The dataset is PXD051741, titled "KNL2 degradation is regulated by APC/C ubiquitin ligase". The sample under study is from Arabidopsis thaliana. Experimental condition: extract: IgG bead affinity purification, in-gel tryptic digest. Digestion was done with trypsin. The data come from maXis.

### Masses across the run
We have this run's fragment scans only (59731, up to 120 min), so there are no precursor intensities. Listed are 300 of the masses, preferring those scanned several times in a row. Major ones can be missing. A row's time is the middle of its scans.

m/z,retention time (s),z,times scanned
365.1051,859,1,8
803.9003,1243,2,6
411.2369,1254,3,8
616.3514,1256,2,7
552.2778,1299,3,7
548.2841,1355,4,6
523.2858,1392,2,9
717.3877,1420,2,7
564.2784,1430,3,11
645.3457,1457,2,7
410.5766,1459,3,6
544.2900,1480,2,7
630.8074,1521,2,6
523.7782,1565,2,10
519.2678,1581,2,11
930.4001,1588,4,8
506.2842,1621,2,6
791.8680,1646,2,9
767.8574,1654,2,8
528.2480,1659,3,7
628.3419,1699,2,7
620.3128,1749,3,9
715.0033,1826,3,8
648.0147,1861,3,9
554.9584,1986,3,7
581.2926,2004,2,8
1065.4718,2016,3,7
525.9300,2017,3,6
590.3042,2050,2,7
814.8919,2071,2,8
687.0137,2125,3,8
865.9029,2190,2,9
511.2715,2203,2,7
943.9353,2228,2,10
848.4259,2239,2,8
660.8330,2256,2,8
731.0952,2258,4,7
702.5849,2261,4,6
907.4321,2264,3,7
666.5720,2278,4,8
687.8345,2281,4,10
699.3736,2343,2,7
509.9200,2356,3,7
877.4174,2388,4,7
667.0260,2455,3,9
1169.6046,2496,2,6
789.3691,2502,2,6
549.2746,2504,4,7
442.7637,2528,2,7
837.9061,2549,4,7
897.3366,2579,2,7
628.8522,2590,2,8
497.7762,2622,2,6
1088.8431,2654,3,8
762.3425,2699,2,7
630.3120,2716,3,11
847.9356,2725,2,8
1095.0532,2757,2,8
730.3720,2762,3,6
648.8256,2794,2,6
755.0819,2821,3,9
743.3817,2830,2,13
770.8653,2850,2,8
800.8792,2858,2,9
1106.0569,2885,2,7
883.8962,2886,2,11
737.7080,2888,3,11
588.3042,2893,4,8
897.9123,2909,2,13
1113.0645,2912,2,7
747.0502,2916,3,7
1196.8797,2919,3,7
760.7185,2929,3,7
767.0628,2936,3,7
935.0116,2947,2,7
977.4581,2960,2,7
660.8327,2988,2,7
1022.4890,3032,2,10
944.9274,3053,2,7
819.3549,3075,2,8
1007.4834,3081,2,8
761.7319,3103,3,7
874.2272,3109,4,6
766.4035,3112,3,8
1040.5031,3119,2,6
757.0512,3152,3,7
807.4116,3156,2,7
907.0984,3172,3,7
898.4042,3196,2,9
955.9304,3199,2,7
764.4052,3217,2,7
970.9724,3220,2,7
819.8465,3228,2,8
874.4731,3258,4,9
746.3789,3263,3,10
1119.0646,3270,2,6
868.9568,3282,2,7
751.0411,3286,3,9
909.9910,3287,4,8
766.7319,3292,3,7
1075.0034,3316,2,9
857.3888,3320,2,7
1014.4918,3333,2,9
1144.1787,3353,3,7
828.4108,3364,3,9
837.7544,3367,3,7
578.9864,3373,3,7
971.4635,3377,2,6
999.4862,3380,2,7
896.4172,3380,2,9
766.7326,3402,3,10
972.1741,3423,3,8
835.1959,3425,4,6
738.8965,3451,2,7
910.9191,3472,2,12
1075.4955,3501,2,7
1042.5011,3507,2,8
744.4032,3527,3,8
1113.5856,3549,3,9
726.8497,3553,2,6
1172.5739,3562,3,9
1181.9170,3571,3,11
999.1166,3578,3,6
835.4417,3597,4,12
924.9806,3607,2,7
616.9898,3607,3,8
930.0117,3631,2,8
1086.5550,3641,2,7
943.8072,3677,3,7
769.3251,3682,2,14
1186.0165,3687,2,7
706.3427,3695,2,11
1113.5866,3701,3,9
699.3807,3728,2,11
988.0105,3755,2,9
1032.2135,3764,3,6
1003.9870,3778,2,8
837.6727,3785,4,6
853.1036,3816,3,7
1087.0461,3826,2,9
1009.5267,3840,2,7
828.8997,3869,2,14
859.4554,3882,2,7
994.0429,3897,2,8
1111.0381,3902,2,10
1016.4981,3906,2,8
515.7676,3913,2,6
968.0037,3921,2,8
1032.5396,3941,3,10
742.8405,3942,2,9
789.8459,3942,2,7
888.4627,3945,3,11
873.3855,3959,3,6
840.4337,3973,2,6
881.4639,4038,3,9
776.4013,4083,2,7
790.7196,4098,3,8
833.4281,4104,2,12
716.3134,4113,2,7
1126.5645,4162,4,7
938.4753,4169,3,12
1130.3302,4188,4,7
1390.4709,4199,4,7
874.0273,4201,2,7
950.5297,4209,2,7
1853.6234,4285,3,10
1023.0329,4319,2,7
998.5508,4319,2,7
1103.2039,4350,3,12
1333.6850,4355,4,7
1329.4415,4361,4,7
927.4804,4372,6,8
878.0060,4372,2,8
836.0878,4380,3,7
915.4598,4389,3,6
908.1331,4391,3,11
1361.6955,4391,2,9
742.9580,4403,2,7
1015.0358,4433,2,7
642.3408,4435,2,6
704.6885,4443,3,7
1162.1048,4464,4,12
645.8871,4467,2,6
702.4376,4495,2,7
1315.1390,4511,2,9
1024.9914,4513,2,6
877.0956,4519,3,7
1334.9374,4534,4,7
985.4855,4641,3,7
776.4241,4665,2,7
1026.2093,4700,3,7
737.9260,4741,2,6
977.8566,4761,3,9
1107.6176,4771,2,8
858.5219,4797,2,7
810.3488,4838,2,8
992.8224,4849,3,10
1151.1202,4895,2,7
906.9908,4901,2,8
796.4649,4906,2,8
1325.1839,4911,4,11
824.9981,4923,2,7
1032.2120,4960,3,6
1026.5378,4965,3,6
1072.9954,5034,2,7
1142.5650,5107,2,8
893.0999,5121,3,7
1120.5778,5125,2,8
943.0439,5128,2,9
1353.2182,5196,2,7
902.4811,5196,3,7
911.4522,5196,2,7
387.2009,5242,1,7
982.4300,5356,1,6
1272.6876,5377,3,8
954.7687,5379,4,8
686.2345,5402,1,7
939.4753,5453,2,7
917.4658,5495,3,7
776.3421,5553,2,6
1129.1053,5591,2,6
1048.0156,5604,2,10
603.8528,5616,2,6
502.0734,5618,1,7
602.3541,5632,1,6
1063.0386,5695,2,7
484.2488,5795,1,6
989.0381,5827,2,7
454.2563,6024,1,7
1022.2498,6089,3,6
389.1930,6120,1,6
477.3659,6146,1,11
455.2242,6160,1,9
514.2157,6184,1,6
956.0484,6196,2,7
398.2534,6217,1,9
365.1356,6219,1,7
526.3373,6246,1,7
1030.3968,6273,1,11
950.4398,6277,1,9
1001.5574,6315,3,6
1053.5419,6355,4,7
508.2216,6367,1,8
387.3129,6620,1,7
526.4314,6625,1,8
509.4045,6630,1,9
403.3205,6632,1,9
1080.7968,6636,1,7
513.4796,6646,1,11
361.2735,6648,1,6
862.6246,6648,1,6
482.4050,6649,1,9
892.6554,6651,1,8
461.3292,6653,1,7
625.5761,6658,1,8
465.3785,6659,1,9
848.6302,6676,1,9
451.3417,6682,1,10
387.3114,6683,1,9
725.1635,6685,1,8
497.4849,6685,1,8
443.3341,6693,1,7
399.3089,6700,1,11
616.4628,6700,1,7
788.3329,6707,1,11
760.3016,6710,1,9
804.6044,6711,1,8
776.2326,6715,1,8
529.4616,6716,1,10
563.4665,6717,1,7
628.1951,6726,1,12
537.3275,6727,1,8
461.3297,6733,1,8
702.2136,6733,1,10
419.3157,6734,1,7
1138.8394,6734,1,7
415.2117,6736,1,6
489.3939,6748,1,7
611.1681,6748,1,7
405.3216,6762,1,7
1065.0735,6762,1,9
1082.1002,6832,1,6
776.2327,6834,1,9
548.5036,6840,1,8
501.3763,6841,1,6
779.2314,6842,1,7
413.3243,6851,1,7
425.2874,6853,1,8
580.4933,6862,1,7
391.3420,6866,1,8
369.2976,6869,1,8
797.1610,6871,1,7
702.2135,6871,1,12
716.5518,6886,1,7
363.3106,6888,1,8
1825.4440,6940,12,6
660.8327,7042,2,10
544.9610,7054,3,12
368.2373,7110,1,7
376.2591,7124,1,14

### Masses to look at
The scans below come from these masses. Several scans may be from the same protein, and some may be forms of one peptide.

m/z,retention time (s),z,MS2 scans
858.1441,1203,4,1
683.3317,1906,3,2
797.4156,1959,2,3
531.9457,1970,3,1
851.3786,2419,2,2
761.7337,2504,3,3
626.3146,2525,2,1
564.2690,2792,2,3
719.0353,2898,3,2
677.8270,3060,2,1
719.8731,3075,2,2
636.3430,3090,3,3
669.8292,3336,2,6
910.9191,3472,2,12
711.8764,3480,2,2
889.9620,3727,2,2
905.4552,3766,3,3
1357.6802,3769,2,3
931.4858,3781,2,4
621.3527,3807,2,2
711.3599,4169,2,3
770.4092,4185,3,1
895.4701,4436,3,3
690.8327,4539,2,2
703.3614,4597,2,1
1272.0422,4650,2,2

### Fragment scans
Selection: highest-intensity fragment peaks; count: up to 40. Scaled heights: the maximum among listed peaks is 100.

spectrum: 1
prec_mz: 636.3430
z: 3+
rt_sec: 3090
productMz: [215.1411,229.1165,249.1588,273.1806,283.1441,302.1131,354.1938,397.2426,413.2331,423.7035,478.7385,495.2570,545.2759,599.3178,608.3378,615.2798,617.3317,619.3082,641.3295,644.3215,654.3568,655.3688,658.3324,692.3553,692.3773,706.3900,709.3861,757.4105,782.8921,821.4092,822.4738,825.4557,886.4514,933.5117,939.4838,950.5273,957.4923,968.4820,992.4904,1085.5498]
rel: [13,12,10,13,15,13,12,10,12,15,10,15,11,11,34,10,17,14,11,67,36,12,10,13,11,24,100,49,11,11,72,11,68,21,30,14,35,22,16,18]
Call: KATVDEIEAQLTLNSFK (0.99)
Protein: DEAD-box ATP-dependent RNA helicase 24 (RH24, O22907)
Annotated peaks: {"215.1411": "internal-LT", "495.2570": "y4", "608.3378": "y5", "641.3295": "b12-H2O 2+", "644.3215": "b6", "692.3553": "y6-NH3", "709.3861": "y6", "757.4105": "b7", "822.4738": "y7", "886.4514": "b8", "933.5117": "y8-NH3", "939.4838": "b9-H2O", "950.5273": "y8", "957.4923": "b9", "1085.5498": "b10"}

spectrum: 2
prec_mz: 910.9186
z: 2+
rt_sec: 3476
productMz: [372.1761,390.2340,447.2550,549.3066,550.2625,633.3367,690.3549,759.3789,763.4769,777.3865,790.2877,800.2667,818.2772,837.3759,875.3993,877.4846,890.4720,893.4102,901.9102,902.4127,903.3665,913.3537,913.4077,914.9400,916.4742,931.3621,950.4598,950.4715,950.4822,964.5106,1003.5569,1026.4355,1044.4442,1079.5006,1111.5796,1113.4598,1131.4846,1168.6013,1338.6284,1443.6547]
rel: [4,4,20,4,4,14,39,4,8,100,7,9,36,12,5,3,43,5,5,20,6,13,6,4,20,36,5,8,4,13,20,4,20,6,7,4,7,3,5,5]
Call: TFEDC[+57.0215]GFSSQIMSAIK (0.90)
Protein: DEAD-box ATP-dependent RNA helicase 24 (RH24, O22907)
Annotated peaks: {"549.3066": "y5", "877.4846": "y8", "901.9102": "parent-H2O 2+", "964.5106": "y9", "1111.5796": "y10", "1168.6013": "y11", "1443.6547": "y13"}

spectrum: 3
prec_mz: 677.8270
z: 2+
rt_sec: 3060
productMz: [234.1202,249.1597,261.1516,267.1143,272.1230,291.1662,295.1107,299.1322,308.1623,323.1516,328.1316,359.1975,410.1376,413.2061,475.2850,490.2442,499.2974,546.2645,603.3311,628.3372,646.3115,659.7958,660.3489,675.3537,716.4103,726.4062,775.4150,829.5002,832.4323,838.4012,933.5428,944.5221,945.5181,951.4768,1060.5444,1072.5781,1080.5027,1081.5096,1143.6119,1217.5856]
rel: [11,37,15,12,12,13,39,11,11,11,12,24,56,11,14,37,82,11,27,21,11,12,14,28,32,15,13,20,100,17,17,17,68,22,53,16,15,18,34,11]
Call: M[+15.9949]FDLGFEPQVR (0.99)
Protein: DEAD-box ATP-dependent RNA helicase 24 (RH24, O22907)
Annotated peaks: {"267.1143": "a2", "295.1107": "b2", "410.1376": "b3", "499.2974": "y4", "628.3372": "y5", "775.4150": "y6", "832.4323": "y7", "945.5181": "y8", "1060.5444": "y9"}

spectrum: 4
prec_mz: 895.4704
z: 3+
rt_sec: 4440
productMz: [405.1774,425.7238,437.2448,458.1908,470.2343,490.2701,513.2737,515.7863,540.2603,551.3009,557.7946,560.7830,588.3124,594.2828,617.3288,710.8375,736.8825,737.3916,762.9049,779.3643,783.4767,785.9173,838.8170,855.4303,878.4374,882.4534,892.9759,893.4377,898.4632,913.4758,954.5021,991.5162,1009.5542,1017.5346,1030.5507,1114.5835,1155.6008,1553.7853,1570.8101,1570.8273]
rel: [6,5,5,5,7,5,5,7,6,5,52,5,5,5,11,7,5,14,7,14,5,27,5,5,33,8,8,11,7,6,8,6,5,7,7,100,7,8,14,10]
Call: FAGELVNSLVAAGQNVPPELTDLAMK (0.60)
Protein: DEAD-box ATP-dependent RNA helicase 24 (RH24, O22907), if the peptide is right
Annotated peaks: {"405.1774": "b4", "557.7946": "y10 2+", "617.3288": "b6", "913.4758": "b9-H2O", "1017.5346": "y9", "1030.5507": "b10", "1114.5835": "y10", "1155.6008": "b12-NH3", "1553.7853": "b16-NH3", "1570.8273": "b16"}

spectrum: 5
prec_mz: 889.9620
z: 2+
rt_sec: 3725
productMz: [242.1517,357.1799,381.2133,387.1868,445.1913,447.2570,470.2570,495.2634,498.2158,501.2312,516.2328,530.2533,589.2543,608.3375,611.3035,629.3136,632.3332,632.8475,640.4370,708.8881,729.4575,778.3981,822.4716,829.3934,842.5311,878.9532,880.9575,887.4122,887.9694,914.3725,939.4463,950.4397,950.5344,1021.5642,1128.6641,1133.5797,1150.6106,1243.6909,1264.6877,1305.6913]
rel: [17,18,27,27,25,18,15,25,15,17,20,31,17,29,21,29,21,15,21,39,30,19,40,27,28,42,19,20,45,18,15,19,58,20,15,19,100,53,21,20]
Against scan 1, the neutral mass is about 128.10 Da lighter. Shared peaks include that scan's y5, y7 and y8. Moved by the same mass: scan 1's b6 to 516.2328 (b5 here), b7 to 629.3136 (b6 here), b9 to 829.3934 (b8 here).
Call: ATVDEIEAQLTLNSFK (0.99)
Protein: DEAD-box ATP-dependent RNA helicase 24 (RH24, O22907)
Annotated peaks: {"242.1517": "internal-QL", "381.2133": "y3", "387.1868": "b4", "445.1913": "internal-TVDE", "498.2158": "b5-H2O", "516.2328": "b5", "608.3375": "y5", "611.3035": "b6-H2O", "629.3136": "b6", "822.4716": "y7", "829.3934": "b8", "880.9575": "parent-H2O 2+", "939.4463": "b9-H2O", "950.5344": "y8", "1021.5642": "y9", "1133.5797": "y10-NH3", "1150.6106": "y10"}

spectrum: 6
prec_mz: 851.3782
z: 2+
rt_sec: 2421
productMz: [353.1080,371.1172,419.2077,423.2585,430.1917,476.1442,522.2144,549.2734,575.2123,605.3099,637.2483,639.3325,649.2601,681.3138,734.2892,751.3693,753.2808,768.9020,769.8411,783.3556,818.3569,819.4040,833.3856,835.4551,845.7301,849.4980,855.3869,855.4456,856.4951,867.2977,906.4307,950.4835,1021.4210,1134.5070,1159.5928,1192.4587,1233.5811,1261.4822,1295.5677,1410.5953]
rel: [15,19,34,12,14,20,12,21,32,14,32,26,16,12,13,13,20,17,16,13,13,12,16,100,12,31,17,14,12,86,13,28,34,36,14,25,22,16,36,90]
Call: YKDDDDDPVESYLK (0.99)
Protein: DEAD-box ATP-dependent RNA helicase 24 (RH24, O22907)
Annotated peaks: {"423.2585": "y3", "522.2144": "b4", "637.2483": "b5", "639.3325": "y5", "769.8411": "y13 2+", "835.4551": "y7", "867.2977": "b7", "950.4835": "y8", "1192.4587": "b10", "1261.4822": "b11-H2O", "1295.5677": "y11", "1410.5953": "y12"}

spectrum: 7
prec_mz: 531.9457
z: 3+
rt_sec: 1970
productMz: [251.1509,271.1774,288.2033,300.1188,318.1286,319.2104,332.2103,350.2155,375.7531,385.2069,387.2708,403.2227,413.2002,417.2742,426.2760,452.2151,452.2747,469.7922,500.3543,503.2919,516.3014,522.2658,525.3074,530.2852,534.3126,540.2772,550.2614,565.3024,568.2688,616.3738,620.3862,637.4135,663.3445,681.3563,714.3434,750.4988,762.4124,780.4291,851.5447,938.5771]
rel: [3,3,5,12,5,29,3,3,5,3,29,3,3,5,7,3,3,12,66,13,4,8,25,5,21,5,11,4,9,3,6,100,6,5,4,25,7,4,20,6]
Call: AGDKDGVAYTLVTQR (0.60)
Protein: a variant or close relative of DEAD-box ATP-dependent RNA helicase 24 (RH24, O22907), if the peptide is right
Annotated peaks: {"350.2155": "y6-H2O 2+", "503.2919": "y4", "616.3738": "y5", "714.3434": "b8"}

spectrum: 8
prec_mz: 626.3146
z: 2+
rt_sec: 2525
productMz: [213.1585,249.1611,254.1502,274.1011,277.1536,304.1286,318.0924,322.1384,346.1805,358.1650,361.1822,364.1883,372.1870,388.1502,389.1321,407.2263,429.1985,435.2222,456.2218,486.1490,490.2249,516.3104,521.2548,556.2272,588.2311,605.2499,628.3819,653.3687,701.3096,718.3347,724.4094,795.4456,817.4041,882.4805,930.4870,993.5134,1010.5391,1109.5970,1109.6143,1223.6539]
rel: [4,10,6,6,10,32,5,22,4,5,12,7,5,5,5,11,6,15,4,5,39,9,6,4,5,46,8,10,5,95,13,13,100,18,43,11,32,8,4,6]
Call: ASYLVLDEADR (0.99)
Protein: DEAD-box ATP-dependent RNA helicase 24 (RH24, O22907)
Annotated peaks: {"213.1585": "internal-LV", "249.1611": "internal-YL-CO", "277.1536": "internal-YL", "304.1286": "b3-H2O", "322.1384": "b3", "361.1822": "y3", "364.1883": "internal-SYL", "407.2263": "a4", "429.1985": "internal-LDEA", "435.2222": "b4", "490.2249": "y4", "605.2499": "y5", "701.3096": "y6-NH3", "718.3347": "y6", "817.4041": "y7", "930.4870": "y8"}

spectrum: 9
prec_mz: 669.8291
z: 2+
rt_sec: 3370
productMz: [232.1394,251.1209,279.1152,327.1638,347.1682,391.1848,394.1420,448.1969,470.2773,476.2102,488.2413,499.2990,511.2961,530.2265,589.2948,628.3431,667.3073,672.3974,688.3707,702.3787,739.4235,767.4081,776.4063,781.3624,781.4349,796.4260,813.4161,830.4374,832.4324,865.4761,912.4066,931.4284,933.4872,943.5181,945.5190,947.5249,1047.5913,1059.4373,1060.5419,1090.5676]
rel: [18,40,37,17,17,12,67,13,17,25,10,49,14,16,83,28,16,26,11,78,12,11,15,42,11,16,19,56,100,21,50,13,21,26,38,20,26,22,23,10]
Against scan 3, the neutral mass is about 16.00 Da lighter. The peaks in common include that scan's y4, y5, y7, y8 and y9. Shifted by that mass: scan 3's b2 to 279.1152, b3 to 394.1420.
Call: MFDLGFEPQVR (0.99)
Protein: DEAD-box ATP-dependent RNA helicase 24 (RH24, O22907)
Annotated peaks: {"251.1209": "a2", "279.1152": "b2", "394.1420": "b3", "499.2990": "y4", "628.3431": "y5", "832.4324": "y7", "945.5190": "y8", "1060.5419": "y9"}

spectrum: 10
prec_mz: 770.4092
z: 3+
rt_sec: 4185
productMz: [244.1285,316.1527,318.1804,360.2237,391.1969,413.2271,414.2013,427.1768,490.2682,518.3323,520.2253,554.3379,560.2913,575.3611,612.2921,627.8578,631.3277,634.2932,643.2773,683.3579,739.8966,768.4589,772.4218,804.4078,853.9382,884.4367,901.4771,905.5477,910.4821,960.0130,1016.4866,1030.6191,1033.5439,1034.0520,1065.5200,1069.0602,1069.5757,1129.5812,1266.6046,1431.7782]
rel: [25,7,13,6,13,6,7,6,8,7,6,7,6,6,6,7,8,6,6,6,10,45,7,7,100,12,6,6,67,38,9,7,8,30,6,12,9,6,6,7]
Call: TAAFVLPMIVHIMDQPELQR (0.99)
Protein: DEAD-box ATP-dependent RNA helicase 24 (RH24, O22907)
Annotated peaks: {"244.1285": "b3", "318.1804": "internal-AFV", "391.1969": "b4", "490.2682": "b5", "683.3579": "y11 2+", "739.8966": "y12 2+", "853.9382": "y14 2+", "901.4771": "y15-H2O 2+", "910.4821": "y15 2+", "960.0130": "y16 2+", "1016.4866": "y8", "1033.5439": "y17 2+", "1069.0602": "y18 2+", "1129.5812": "y9", "1266.6046": "y10"}

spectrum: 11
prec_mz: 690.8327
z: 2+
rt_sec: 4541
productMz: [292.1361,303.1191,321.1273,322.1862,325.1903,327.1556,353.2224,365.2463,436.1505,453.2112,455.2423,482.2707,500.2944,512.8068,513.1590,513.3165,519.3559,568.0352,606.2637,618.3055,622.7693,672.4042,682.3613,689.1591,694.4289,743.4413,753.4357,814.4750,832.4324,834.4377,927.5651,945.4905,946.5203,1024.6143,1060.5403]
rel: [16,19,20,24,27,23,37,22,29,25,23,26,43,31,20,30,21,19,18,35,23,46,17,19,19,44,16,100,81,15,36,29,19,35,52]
Call: not identified

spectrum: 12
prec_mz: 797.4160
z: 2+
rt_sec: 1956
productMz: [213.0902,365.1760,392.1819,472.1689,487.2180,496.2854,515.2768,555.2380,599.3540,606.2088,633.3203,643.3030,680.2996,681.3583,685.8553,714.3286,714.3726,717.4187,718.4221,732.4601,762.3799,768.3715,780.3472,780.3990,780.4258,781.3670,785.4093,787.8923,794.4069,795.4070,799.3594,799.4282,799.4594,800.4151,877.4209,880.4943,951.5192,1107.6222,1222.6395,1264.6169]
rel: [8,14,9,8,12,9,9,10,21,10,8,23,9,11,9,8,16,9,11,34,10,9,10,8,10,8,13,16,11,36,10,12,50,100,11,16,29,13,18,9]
Call: AGDKDGVAYTLVTQR (0.90)
Protein: a variant or close relative of DEAD-box ATP-dependent RNA helicase 24 (RH24, O22907)
Annotated peaks: {"487.2180": "b5", "599.3540": "y5-NH3", "643.3030": "b7", "714.3286": "b8", "717.4187": "y6", "877.4209": "b9", "880.4943": "y7", "951.5192": "y8", "1107.6222": "y10", "1222.6395": "y11"}

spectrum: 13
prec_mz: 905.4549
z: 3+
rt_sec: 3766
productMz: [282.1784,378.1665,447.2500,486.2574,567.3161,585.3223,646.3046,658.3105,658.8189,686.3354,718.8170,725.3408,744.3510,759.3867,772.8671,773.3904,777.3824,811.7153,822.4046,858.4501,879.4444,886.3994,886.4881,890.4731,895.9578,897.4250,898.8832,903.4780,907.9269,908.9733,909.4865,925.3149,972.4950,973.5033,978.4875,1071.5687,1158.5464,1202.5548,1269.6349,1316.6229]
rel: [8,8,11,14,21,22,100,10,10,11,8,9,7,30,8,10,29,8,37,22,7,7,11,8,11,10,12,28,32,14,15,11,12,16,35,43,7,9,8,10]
Call: VTVGEVGMANEDITQVVNVIPSDAEK (0.90)
Protein: DEAD-box ATP-dependent RNA helicase 24 (RH24, O22907)
Annotated peaks: {"282.1784": "b3-H2O", "486.2574": "b5", "567.3161": "b6-H2O", "585.3223": "b6", "646.3046": "y6", "759.3867": "y7", "773.3904": "b8", "858.4501": "y8", "972.4950": "y9", "1071.5687": "y10", "1202.5548": "b12"}

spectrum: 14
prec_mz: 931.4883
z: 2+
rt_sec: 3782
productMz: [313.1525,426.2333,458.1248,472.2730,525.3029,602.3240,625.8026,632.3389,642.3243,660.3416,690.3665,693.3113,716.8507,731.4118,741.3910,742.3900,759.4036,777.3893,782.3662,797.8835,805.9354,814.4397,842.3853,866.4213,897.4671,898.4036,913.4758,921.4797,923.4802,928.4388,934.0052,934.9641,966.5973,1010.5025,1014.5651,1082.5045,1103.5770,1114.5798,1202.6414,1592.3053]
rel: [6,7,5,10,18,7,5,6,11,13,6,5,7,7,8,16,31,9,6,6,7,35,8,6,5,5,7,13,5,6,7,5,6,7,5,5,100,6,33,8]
Call: FSPNTLVPTIVSASWDK (0.90)
Protein: Small ribosomal subunit protein RACK1y (RACK1B, Q9C4Z6) (or a close relative)
Annotated peaks: {"313.1525": "internal-PNT", "426.2333": "internal-PNTL", "525.3029": "internal-PNTLV", "632.3389": "a6", "642.3243": "b6-H2O", "660.3416": "b6", "731.4118": "a7", "741.3910": "b7-H2O", "759.4036": "b7", "805.9354": "y15-NH3 2+", "814.4397": "y15 2+", "1103.5770": "y10", "1202.6414": "y11"}

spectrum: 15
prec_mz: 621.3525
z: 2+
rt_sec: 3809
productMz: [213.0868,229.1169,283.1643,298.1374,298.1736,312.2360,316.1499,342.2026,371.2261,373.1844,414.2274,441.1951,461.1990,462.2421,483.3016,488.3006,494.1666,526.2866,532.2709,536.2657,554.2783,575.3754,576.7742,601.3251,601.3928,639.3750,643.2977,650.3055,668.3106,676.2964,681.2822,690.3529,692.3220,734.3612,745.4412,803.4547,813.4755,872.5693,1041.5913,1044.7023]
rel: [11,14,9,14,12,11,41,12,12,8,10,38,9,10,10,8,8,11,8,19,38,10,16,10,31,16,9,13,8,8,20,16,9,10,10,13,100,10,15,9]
Call: SLDLPDIDILK (0.99)
Protein: Probable pre-mRNA-splicing factor ATP-dependent RNA helicase DEAH4 (At1g27900, Q93Y16)
Annotated peaks: {"298.1374": "b3-H2O", "316.1499": "b3", "342.2026": "internal-LDL", "441.1951": "internal-DLPD", "488.3006": "y4", "526.2866": "b5", "554.2783": "internal-PDIDI", "601.3928": "y5", "813.4755": "y7", "1041.5913": "y9"}

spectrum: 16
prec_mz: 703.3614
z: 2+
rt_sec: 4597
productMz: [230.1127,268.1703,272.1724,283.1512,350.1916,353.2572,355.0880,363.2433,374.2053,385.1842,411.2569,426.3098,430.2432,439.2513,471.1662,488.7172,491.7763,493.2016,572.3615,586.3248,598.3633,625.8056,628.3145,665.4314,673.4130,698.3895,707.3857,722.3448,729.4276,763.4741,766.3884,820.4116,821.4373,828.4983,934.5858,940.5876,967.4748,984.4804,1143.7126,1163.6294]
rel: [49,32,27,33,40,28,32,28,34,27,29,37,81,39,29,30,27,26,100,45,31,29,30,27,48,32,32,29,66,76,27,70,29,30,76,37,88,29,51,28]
Call: [-17.0265]-QTLLFSATMPWK (0.90)
Protein: DEAD-box ATP-dependent RNA helicase 24 (RH24, O22907)
Annotated peaks: {"430.2432": "y3", "439.2513": "b4", "586.3248": "b5", "820.4116": "y7", "967.4748": "y8"}

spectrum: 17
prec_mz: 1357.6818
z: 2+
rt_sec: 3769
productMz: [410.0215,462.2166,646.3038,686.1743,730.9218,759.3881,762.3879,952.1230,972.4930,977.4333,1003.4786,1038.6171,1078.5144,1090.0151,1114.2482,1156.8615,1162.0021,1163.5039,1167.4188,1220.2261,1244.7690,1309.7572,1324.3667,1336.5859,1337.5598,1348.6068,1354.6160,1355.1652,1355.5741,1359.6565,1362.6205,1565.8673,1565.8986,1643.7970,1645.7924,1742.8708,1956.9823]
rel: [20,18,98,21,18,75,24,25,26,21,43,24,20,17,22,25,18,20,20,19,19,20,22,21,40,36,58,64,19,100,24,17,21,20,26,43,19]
The same neutral mass as scan 13, at another charge and at about the same time. Shared peaks include that scan's y6, y7 and y9.
Call: VTVGEVGMANEDITQVVNVIPSDAEK (0.60)
Protein: DEAD-box ATP-dependent RNA helicase 24 (RH24, O22907), if the peptide is right
Annotated peaks: {"462.2166": "y4", "646.3038": "y6", "759.3881": "y7", "972.4930": "y9", "1643.7970": "b16", "1742.8708": "b17"}

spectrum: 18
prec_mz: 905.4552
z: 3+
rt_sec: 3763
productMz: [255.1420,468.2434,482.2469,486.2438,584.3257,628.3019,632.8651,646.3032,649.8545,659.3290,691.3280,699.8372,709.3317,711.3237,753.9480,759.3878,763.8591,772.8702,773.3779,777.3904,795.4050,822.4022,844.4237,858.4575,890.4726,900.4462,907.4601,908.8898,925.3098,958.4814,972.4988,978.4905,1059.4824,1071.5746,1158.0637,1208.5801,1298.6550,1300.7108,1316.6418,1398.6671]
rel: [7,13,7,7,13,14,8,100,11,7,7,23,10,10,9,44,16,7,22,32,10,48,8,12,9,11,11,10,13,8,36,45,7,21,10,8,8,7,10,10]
The same precursor as scan 13 and at about the same time. Recurring here: scan 13's b8, y6, y7, y8, y9 and y10.
Call: VTVGEVGMANEDITQVVNVIPSDAEK (0.90)
Protein: DEAD-box ATP-dependent RNA helicase 24 (RH24, O22907)
Annotated peaks: {"468.2434": "b5-H2O", "628.3019": "y6-H2O", "646.3032": "y6", "649.8545": "y12 2+", "759.3878": "y7", "773.3779": "b8", "844.4237": "b9", "858.4575": "y8", "972.4988": "y9", "1071.5746": "y10", "1398.6671": "b14-H2O"}

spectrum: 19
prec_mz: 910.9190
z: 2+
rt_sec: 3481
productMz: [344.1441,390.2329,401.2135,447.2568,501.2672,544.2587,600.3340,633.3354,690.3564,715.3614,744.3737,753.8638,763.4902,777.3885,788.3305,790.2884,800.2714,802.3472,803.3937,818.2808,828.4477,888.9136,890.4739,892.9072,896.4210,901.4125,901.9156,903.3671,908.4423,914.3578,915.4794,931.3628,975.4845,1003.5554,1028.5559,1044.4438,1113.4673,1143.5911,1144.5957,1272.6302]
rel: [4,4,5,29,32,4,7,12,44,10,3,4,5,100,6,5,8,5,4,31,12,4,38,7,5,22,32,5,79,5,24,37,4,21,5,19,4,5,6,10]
Call: TFEDC[+57.0215]GFSSQIMSAIK (0.60)
Protein: DEAD-box ATP-dependent RNA helicase 24 (RH24, O22907), if the peptide is right
Annotated peaks: {"901.9156": "parent-H2O 2+"}

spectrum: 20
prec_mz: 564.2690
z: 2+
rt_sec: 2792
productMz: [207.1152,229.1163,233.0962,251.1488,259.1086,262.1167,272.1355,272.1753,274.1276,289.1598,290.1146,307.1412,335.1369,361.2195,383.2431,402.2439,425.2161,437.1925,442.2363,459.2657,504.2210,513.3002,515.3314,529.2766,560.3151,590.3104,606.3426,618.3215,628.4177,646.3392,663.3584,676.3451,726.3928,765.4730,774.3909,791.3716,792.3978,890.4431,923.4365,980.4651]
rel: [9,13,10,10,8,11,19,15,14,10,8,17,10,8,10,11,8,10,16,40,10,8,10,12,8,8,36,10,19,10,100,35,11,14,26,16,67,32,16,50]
Call: FGMEGFGINR (0.99)
Protein: DEAD-box ATP-dependent RNA helicase 24 (RH24, O22907)
Annotated peaks: {"262.1167": "internal-GFG", "272.1355": "y2-NH3", "289.1598": "y2", "402.2439": "y3", "442.2363": "y4-NH3", "459.2657": "y4", "606.3426": "y5", "646.3392": "y6-NH3", "663.3584": "y6", "774.3909": "y7-H2O", "792.3978": "y7", "923.4365": "y8", "980.4651": "y9"}

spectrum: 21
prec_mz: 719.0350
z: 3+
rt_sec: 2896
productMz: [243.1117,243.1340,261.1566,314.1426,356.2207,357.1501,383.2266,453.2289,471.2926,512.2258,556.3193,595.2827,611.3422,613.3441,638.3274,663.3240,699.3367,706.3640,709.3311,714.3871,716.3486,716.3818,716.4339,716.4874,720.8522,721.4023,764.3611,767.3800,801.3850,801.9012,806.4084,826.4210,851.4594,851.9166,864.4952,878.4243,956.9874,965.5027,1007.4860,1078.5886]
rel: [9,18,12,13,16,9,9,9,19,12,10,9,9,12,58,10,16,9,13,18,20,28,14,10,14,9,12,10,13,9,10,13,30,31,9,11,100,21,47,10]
Call: IEPITALDHSSIDYEPINK (0.90)
Protein: DEAD-box ATP-dependent RNA helicase 24 (RH24, O22907)
Annotated peaks: {"243.1340": "b2", "261.1566": "y2", "383.2266": "internal-PITA", "471.2926": "y4", "611.3422": "internal-PITALD", "638.3274": "y17 3+", "709.3311": "y12 2+", "851.9166": "y15 2+", "878.4243": "y7", "956.9874": "y17 2+"}

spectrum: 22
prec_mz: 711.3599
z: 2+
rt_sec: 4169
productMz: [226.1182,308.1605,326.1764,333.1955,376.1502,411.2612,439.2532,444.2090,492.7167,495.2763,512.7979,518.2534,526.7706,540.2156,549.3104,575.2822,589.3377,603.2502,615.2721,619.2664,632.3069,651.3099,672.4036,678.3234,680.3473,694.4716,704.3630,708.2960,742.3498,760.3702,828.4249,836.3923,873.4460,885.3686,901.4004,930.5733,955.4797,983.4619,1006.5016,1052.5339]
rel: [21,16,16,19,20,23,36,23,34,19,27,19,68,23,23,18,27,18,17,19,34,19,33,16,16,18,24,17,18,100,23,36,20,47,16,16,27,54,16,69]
Relative to scan 16, the neutral mass is about 16.00 Da heavier. The peaks in common include scan 16's b4. Moved by the same mass: that scan's y7 to 836.3923, y8 to 983.4619.
Call: [-17.0265]-QTLLFSATM[+15.9949]PWK (0.90)
Protein: DEAD-box ATP-dependent RNA helicase 24 (RH24, O22907)
Annotated peaks: {"308.1605": "b3-H2O", "333.1955": "y2", "411.2612": "a4", "439.2532": "b4", "678.3234": "y5", "836.3923": "y7", "983.4619": "y8"}

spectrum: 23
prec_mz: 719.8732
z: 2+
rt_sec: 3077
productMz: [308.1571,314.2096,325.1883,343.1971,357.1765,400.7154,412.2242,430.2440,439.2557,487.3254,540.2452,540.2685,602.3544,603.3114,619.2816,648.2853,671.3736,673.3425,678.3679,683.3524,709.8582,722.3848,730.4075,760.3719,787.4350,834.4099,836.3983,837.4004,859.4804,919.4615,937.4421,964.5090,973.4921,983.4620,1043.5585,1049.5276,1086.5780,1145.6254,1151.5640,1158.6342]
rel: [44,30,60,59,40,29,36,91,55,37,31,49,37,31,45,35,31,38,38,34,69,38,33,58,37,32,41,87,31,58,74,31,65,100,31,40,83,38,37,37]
Call: QTLLFSATM[+15.9949]PWK (0.90)
Protein: DEAD-box ATP-dependent RNA helicase 24 (RH24, O22907)
Annotated peaks: {"325.1883": "b3-H2O", "343.1971": "b3", "430.2440": "y3", "439.2557": "b4-NH3", "540.2685": "y9-NH3 2+", "673.3425": "b6-NH3", "836.3983": "y7", "919.4615": "y8-CH4SO", "983.4620": "y8"}

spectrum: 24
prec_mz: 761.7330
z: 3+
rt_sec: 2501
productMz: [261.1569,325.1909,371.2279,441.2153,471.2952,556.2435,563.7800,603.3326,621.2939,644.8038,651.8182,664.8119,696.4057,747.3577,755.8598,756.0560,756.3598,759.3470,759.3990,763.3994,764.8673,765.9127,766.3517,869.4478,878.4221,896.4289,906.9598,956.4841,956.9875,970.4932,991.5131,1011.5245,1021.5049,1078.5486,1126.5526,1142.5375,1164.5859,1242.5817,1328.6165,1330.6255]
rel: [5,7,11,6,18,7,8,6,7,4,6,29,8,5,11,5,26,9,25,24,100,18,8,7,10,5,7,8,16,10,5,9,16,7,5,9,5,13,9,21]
Against scan 21, this peptide measures about 128.09 Da heavier. Shared peaks include that scan's y2, y4, y7 and y17 2+. Moved by the same mass: that scan's b2 to 371.2279 (b3 here).
Call: KIEPITALDHSSIDYEPINK (0.90)
Protein: DEAD-box ATP-dependent RNA helicase 24 (RH24, O22907)
Annotated peaks: {"261.1569": "y2", "371.2279": "b3", "471.2952": "y4", "603.3326": "b11 2+", "651.8182": "y11 2+", "756.0560": "parent-NH3 3+", "763.3994": "y6", "878.4221": "y7", "906.9598": "b16 2+", "956.9875": "y17 2+", "991.5131": "y8", "1021.5049": "y18 2+", "1078.5486": "y9"}

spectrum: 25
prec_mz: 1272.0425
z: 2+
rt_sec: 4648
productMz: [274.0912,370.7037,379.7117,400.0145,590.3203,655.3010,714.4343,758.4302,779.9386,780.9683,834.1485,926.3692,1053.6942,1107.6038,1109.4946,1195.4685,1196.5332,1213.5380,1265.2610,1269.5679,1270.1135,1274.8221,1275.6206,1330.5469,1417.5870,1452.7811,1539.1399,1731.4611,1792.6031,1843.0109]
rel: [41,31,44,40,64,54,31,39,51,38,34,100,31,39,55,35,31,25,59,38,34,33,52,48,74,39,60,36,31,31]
Call: DFYEELESISGMTEQETTDYR (0.60)
Protein: DEAD-box ATP-dependent RNA helicase 24 (RH24, O22907), if the peptide is right
Annotated peaks: {"655.3010": "y5", "926.3692": "b7", "1213.5380": "b10", "1330.5469": "y11", "1417.5870": "y12"}

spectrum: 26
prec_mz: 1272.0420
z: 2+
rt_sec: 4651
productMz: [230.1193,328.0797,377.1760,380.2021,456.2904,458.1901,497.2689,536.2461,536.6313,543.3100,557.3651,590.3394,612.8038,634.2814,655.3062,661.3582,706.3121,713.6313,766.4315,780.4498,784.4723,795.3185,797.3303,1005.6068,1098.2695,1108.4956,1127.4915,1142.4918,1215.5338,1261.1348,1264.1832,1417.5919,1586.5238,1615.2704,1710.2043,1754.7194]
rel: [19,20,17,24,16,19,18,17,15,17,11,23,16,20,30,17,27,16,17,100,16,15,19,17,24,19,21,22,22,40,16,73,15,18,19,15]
Call: DFYEELESISGMTEQETTDYR (0.60)
Protein: DEAD-box ATP-dependent RNA helicase 24 (RH24, O22907), if the peptide is right
Annotated peaks: {"536.2461": "y4-H2O", "655.3062": "y5", "797.3303": "b6", "1108.4956": "b9-H2O", "1142.4918": "y9", "1417.5919": "y12"}

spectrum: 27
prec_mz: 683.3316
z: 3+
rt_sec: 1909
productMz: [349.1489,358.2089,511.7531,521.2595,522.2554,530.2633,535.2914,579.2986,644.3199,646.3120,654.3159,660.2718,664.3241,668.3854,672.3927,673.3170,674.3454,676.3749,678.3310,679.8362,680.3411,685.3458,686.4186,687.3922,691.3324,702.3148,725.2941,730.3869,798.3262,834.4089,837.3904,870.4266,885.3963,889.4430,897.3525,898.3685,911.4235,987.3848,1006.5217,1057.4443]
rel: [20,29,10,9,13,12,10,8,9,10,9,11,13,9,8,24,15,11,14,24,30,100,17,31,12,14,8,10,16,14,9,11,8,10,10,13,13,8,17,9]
Call: NSFVAATPSNPQNQAYPNK (0.90)
Protein: DEAD-box ATP-dependent RNA helicase 24 (RH24, O22907)
Annotated peaks: {"349.1489": "b3", "358.2089": "y3", "530.2633": "y9 2+", "673.3170": "b7-H2O", "691.3324": "b7", "834.4089": "y7"}

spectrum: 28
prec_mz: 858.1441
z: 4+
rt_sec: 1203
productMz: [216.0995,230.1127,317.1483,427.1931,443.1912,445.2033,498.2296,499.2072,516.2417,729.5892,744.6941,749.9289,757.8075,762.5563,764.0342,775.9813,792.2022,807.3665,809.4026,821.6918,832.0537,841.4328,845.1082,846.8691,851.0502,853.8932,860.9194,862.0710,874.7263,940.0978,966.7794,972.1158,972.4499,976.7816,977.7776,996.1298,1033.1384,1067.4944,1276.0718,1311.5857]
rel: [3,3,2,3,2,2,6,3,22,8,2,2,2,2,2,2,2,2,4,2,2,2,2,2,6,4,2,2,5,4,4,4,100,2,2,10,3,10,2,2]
Call: TQSQAPPVAPTQNASSHNSSQNHSQSSENRPR (0.60)
Protein: DEAD-box ATP-dependent RNA helicase 24 (RH24, O22907), if the peptide is right
Annotated peaks: {"230.1127": "b2", "317.1483": "b3", "427.1931": "b4-H2O", "445.2033": "b4", "498.2296": "b5-H2O", "499.2072": "b5-NH3", "516.2417": "b5", "807.3665": "y14 2+", "809.4026": "b8", "853.8932": "parent-NH3 4+", "972.1158": "y27 3+", "1067.4944": "y30 3+"}

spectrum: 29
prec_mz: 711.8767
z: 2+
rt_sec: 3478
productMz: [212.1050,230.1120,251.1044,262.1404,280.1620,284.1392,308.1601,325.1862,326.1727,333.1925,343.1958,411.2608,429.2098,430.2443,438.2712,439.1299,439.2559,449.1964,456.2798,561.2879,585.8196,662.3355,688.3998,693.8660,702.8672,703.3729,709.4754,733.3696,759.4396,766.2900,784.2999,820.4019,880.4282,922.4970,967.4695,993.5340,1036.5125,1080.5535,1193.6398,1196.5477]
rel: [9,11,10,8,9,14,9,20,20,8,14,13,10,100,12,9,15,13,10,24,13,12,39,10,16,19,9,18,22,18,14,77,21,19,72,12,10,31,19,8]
Compared with scan 23, the neutral mass is about 15.99 Da lighter. Shared peaks include scan 23's b3 and y3. Shifted by that mass: scan 23's y7 to 820.4019, y8 to 967.4695.
Call: QTLLFSATMPWK (0.99)
Protein: DEAD-box ATP-dependent RNA helicase 24 (RH24, O22907)
Annotated peaks: {"212.1050": "b2-H2O", "230.1120": "b2", "284.1392": "internal-PW", "325.1862": "b3-H2O", "326.1727": "b3-NH3", "333.1925": "y2", "343.1958": "b3", "430.2443": "y3", "438.2712": "b4-H2O", "439.2559": "b4-NH3", "456.2798": "b4", "561.2879": "y4", "662.3355": "y5", "702.8672": "parent-H2O 2+", "703.3729": "parent-H2O 2+ 13C", "733.3696": "y6", "820.4019": "y7", "967.4695": "y8", "1080.5535": "y9", "1193.6398": "y10"}

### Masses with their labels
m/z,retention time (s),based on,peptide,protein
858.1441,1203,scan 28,TQSQAPPVAPTQNASSHNSSQNHSQSSENRPR (uncertain),"RH24, if the peptide is right"
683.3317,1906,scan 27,NSFVAATPSNPQNQAYPNK,RH24
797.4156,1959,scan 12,AGDKDGVAYTLVTQR,a variant or close relative of RH24
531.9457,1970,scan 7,AGDKDGVAYTLVTQR (uncertain),"a variant or close relative of RH24, if the peptide is right"
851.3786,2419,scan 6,YKDDDDDPVESYLK,RH24
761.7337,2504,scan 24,KIEPITALDHSSIDYEPINK,RH24
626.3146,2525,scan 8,ASYLVLDEADR,RH24
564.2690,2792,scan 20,FGMEGFGINR,RH24
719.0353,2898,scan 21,IEPITALDHSSIDYEPINK,RH24
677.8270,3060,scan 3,M[+15.9949]FDLGFEPQVR,RH24
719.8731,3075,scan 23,QTLLFSATM[+15.9949]PWK,RH24
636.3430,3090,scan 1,KATVDEIEAQLTLNSFK,RH24
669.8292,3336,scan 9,MFDLGFEPQVR,RH24
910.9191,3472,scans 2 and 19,TFEDC[+57.0215]GFSSQIMSAIK,RH24
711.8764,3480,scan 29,QTLLFSATMPWK,RH24
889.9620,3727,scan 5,ATVDEIEAQLTLNSFK,RH24
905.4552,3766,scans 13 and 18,VTVGEVGMANEDITQVVNVIPSDAEK,RH24
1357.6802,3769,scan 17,VTVGEVGMANEDITQVVNVIPSDAEK (uncertain),"RH24, if the peptide is right"
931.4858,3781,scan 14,FSPNTLVPTIVSASWDK,RACK1B (or a close relative)
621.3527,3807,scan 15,SLDLPDIDILK,At1g27900
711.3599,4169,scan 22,[-17.0265]-QTLLFSATM[+15.9949]PWK,RH24
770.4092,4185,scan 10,TAAFVLPMIVHIMDQPELQR,RH24
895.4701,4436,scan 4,FAGELVNSLVAAGQNVPPELTDLAMK (uncertain),"RH24, if the peptide is right"
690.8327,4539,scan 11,unlabelled,-
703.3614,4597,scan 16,[-17.0265]-QTLLFSATMPWK,RH24
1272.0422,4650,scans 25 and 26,DFYEELESISGMTEQETTDYR (uncertain),"RH24, if the peptide is right"

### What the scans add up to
- Scans 1, 2, 3, 5, 6, 8, 9, 10, 12, 13, 16, 18, 20, 21, 22, 23, 24, 27 and 29: 14 peptides of DEAD-box ATP-dependent RNA helicase 24 (RH24, O22907) or of its close relatives. Scans 4, 7, 17, 19, 25, 26 and 28 may belong here too.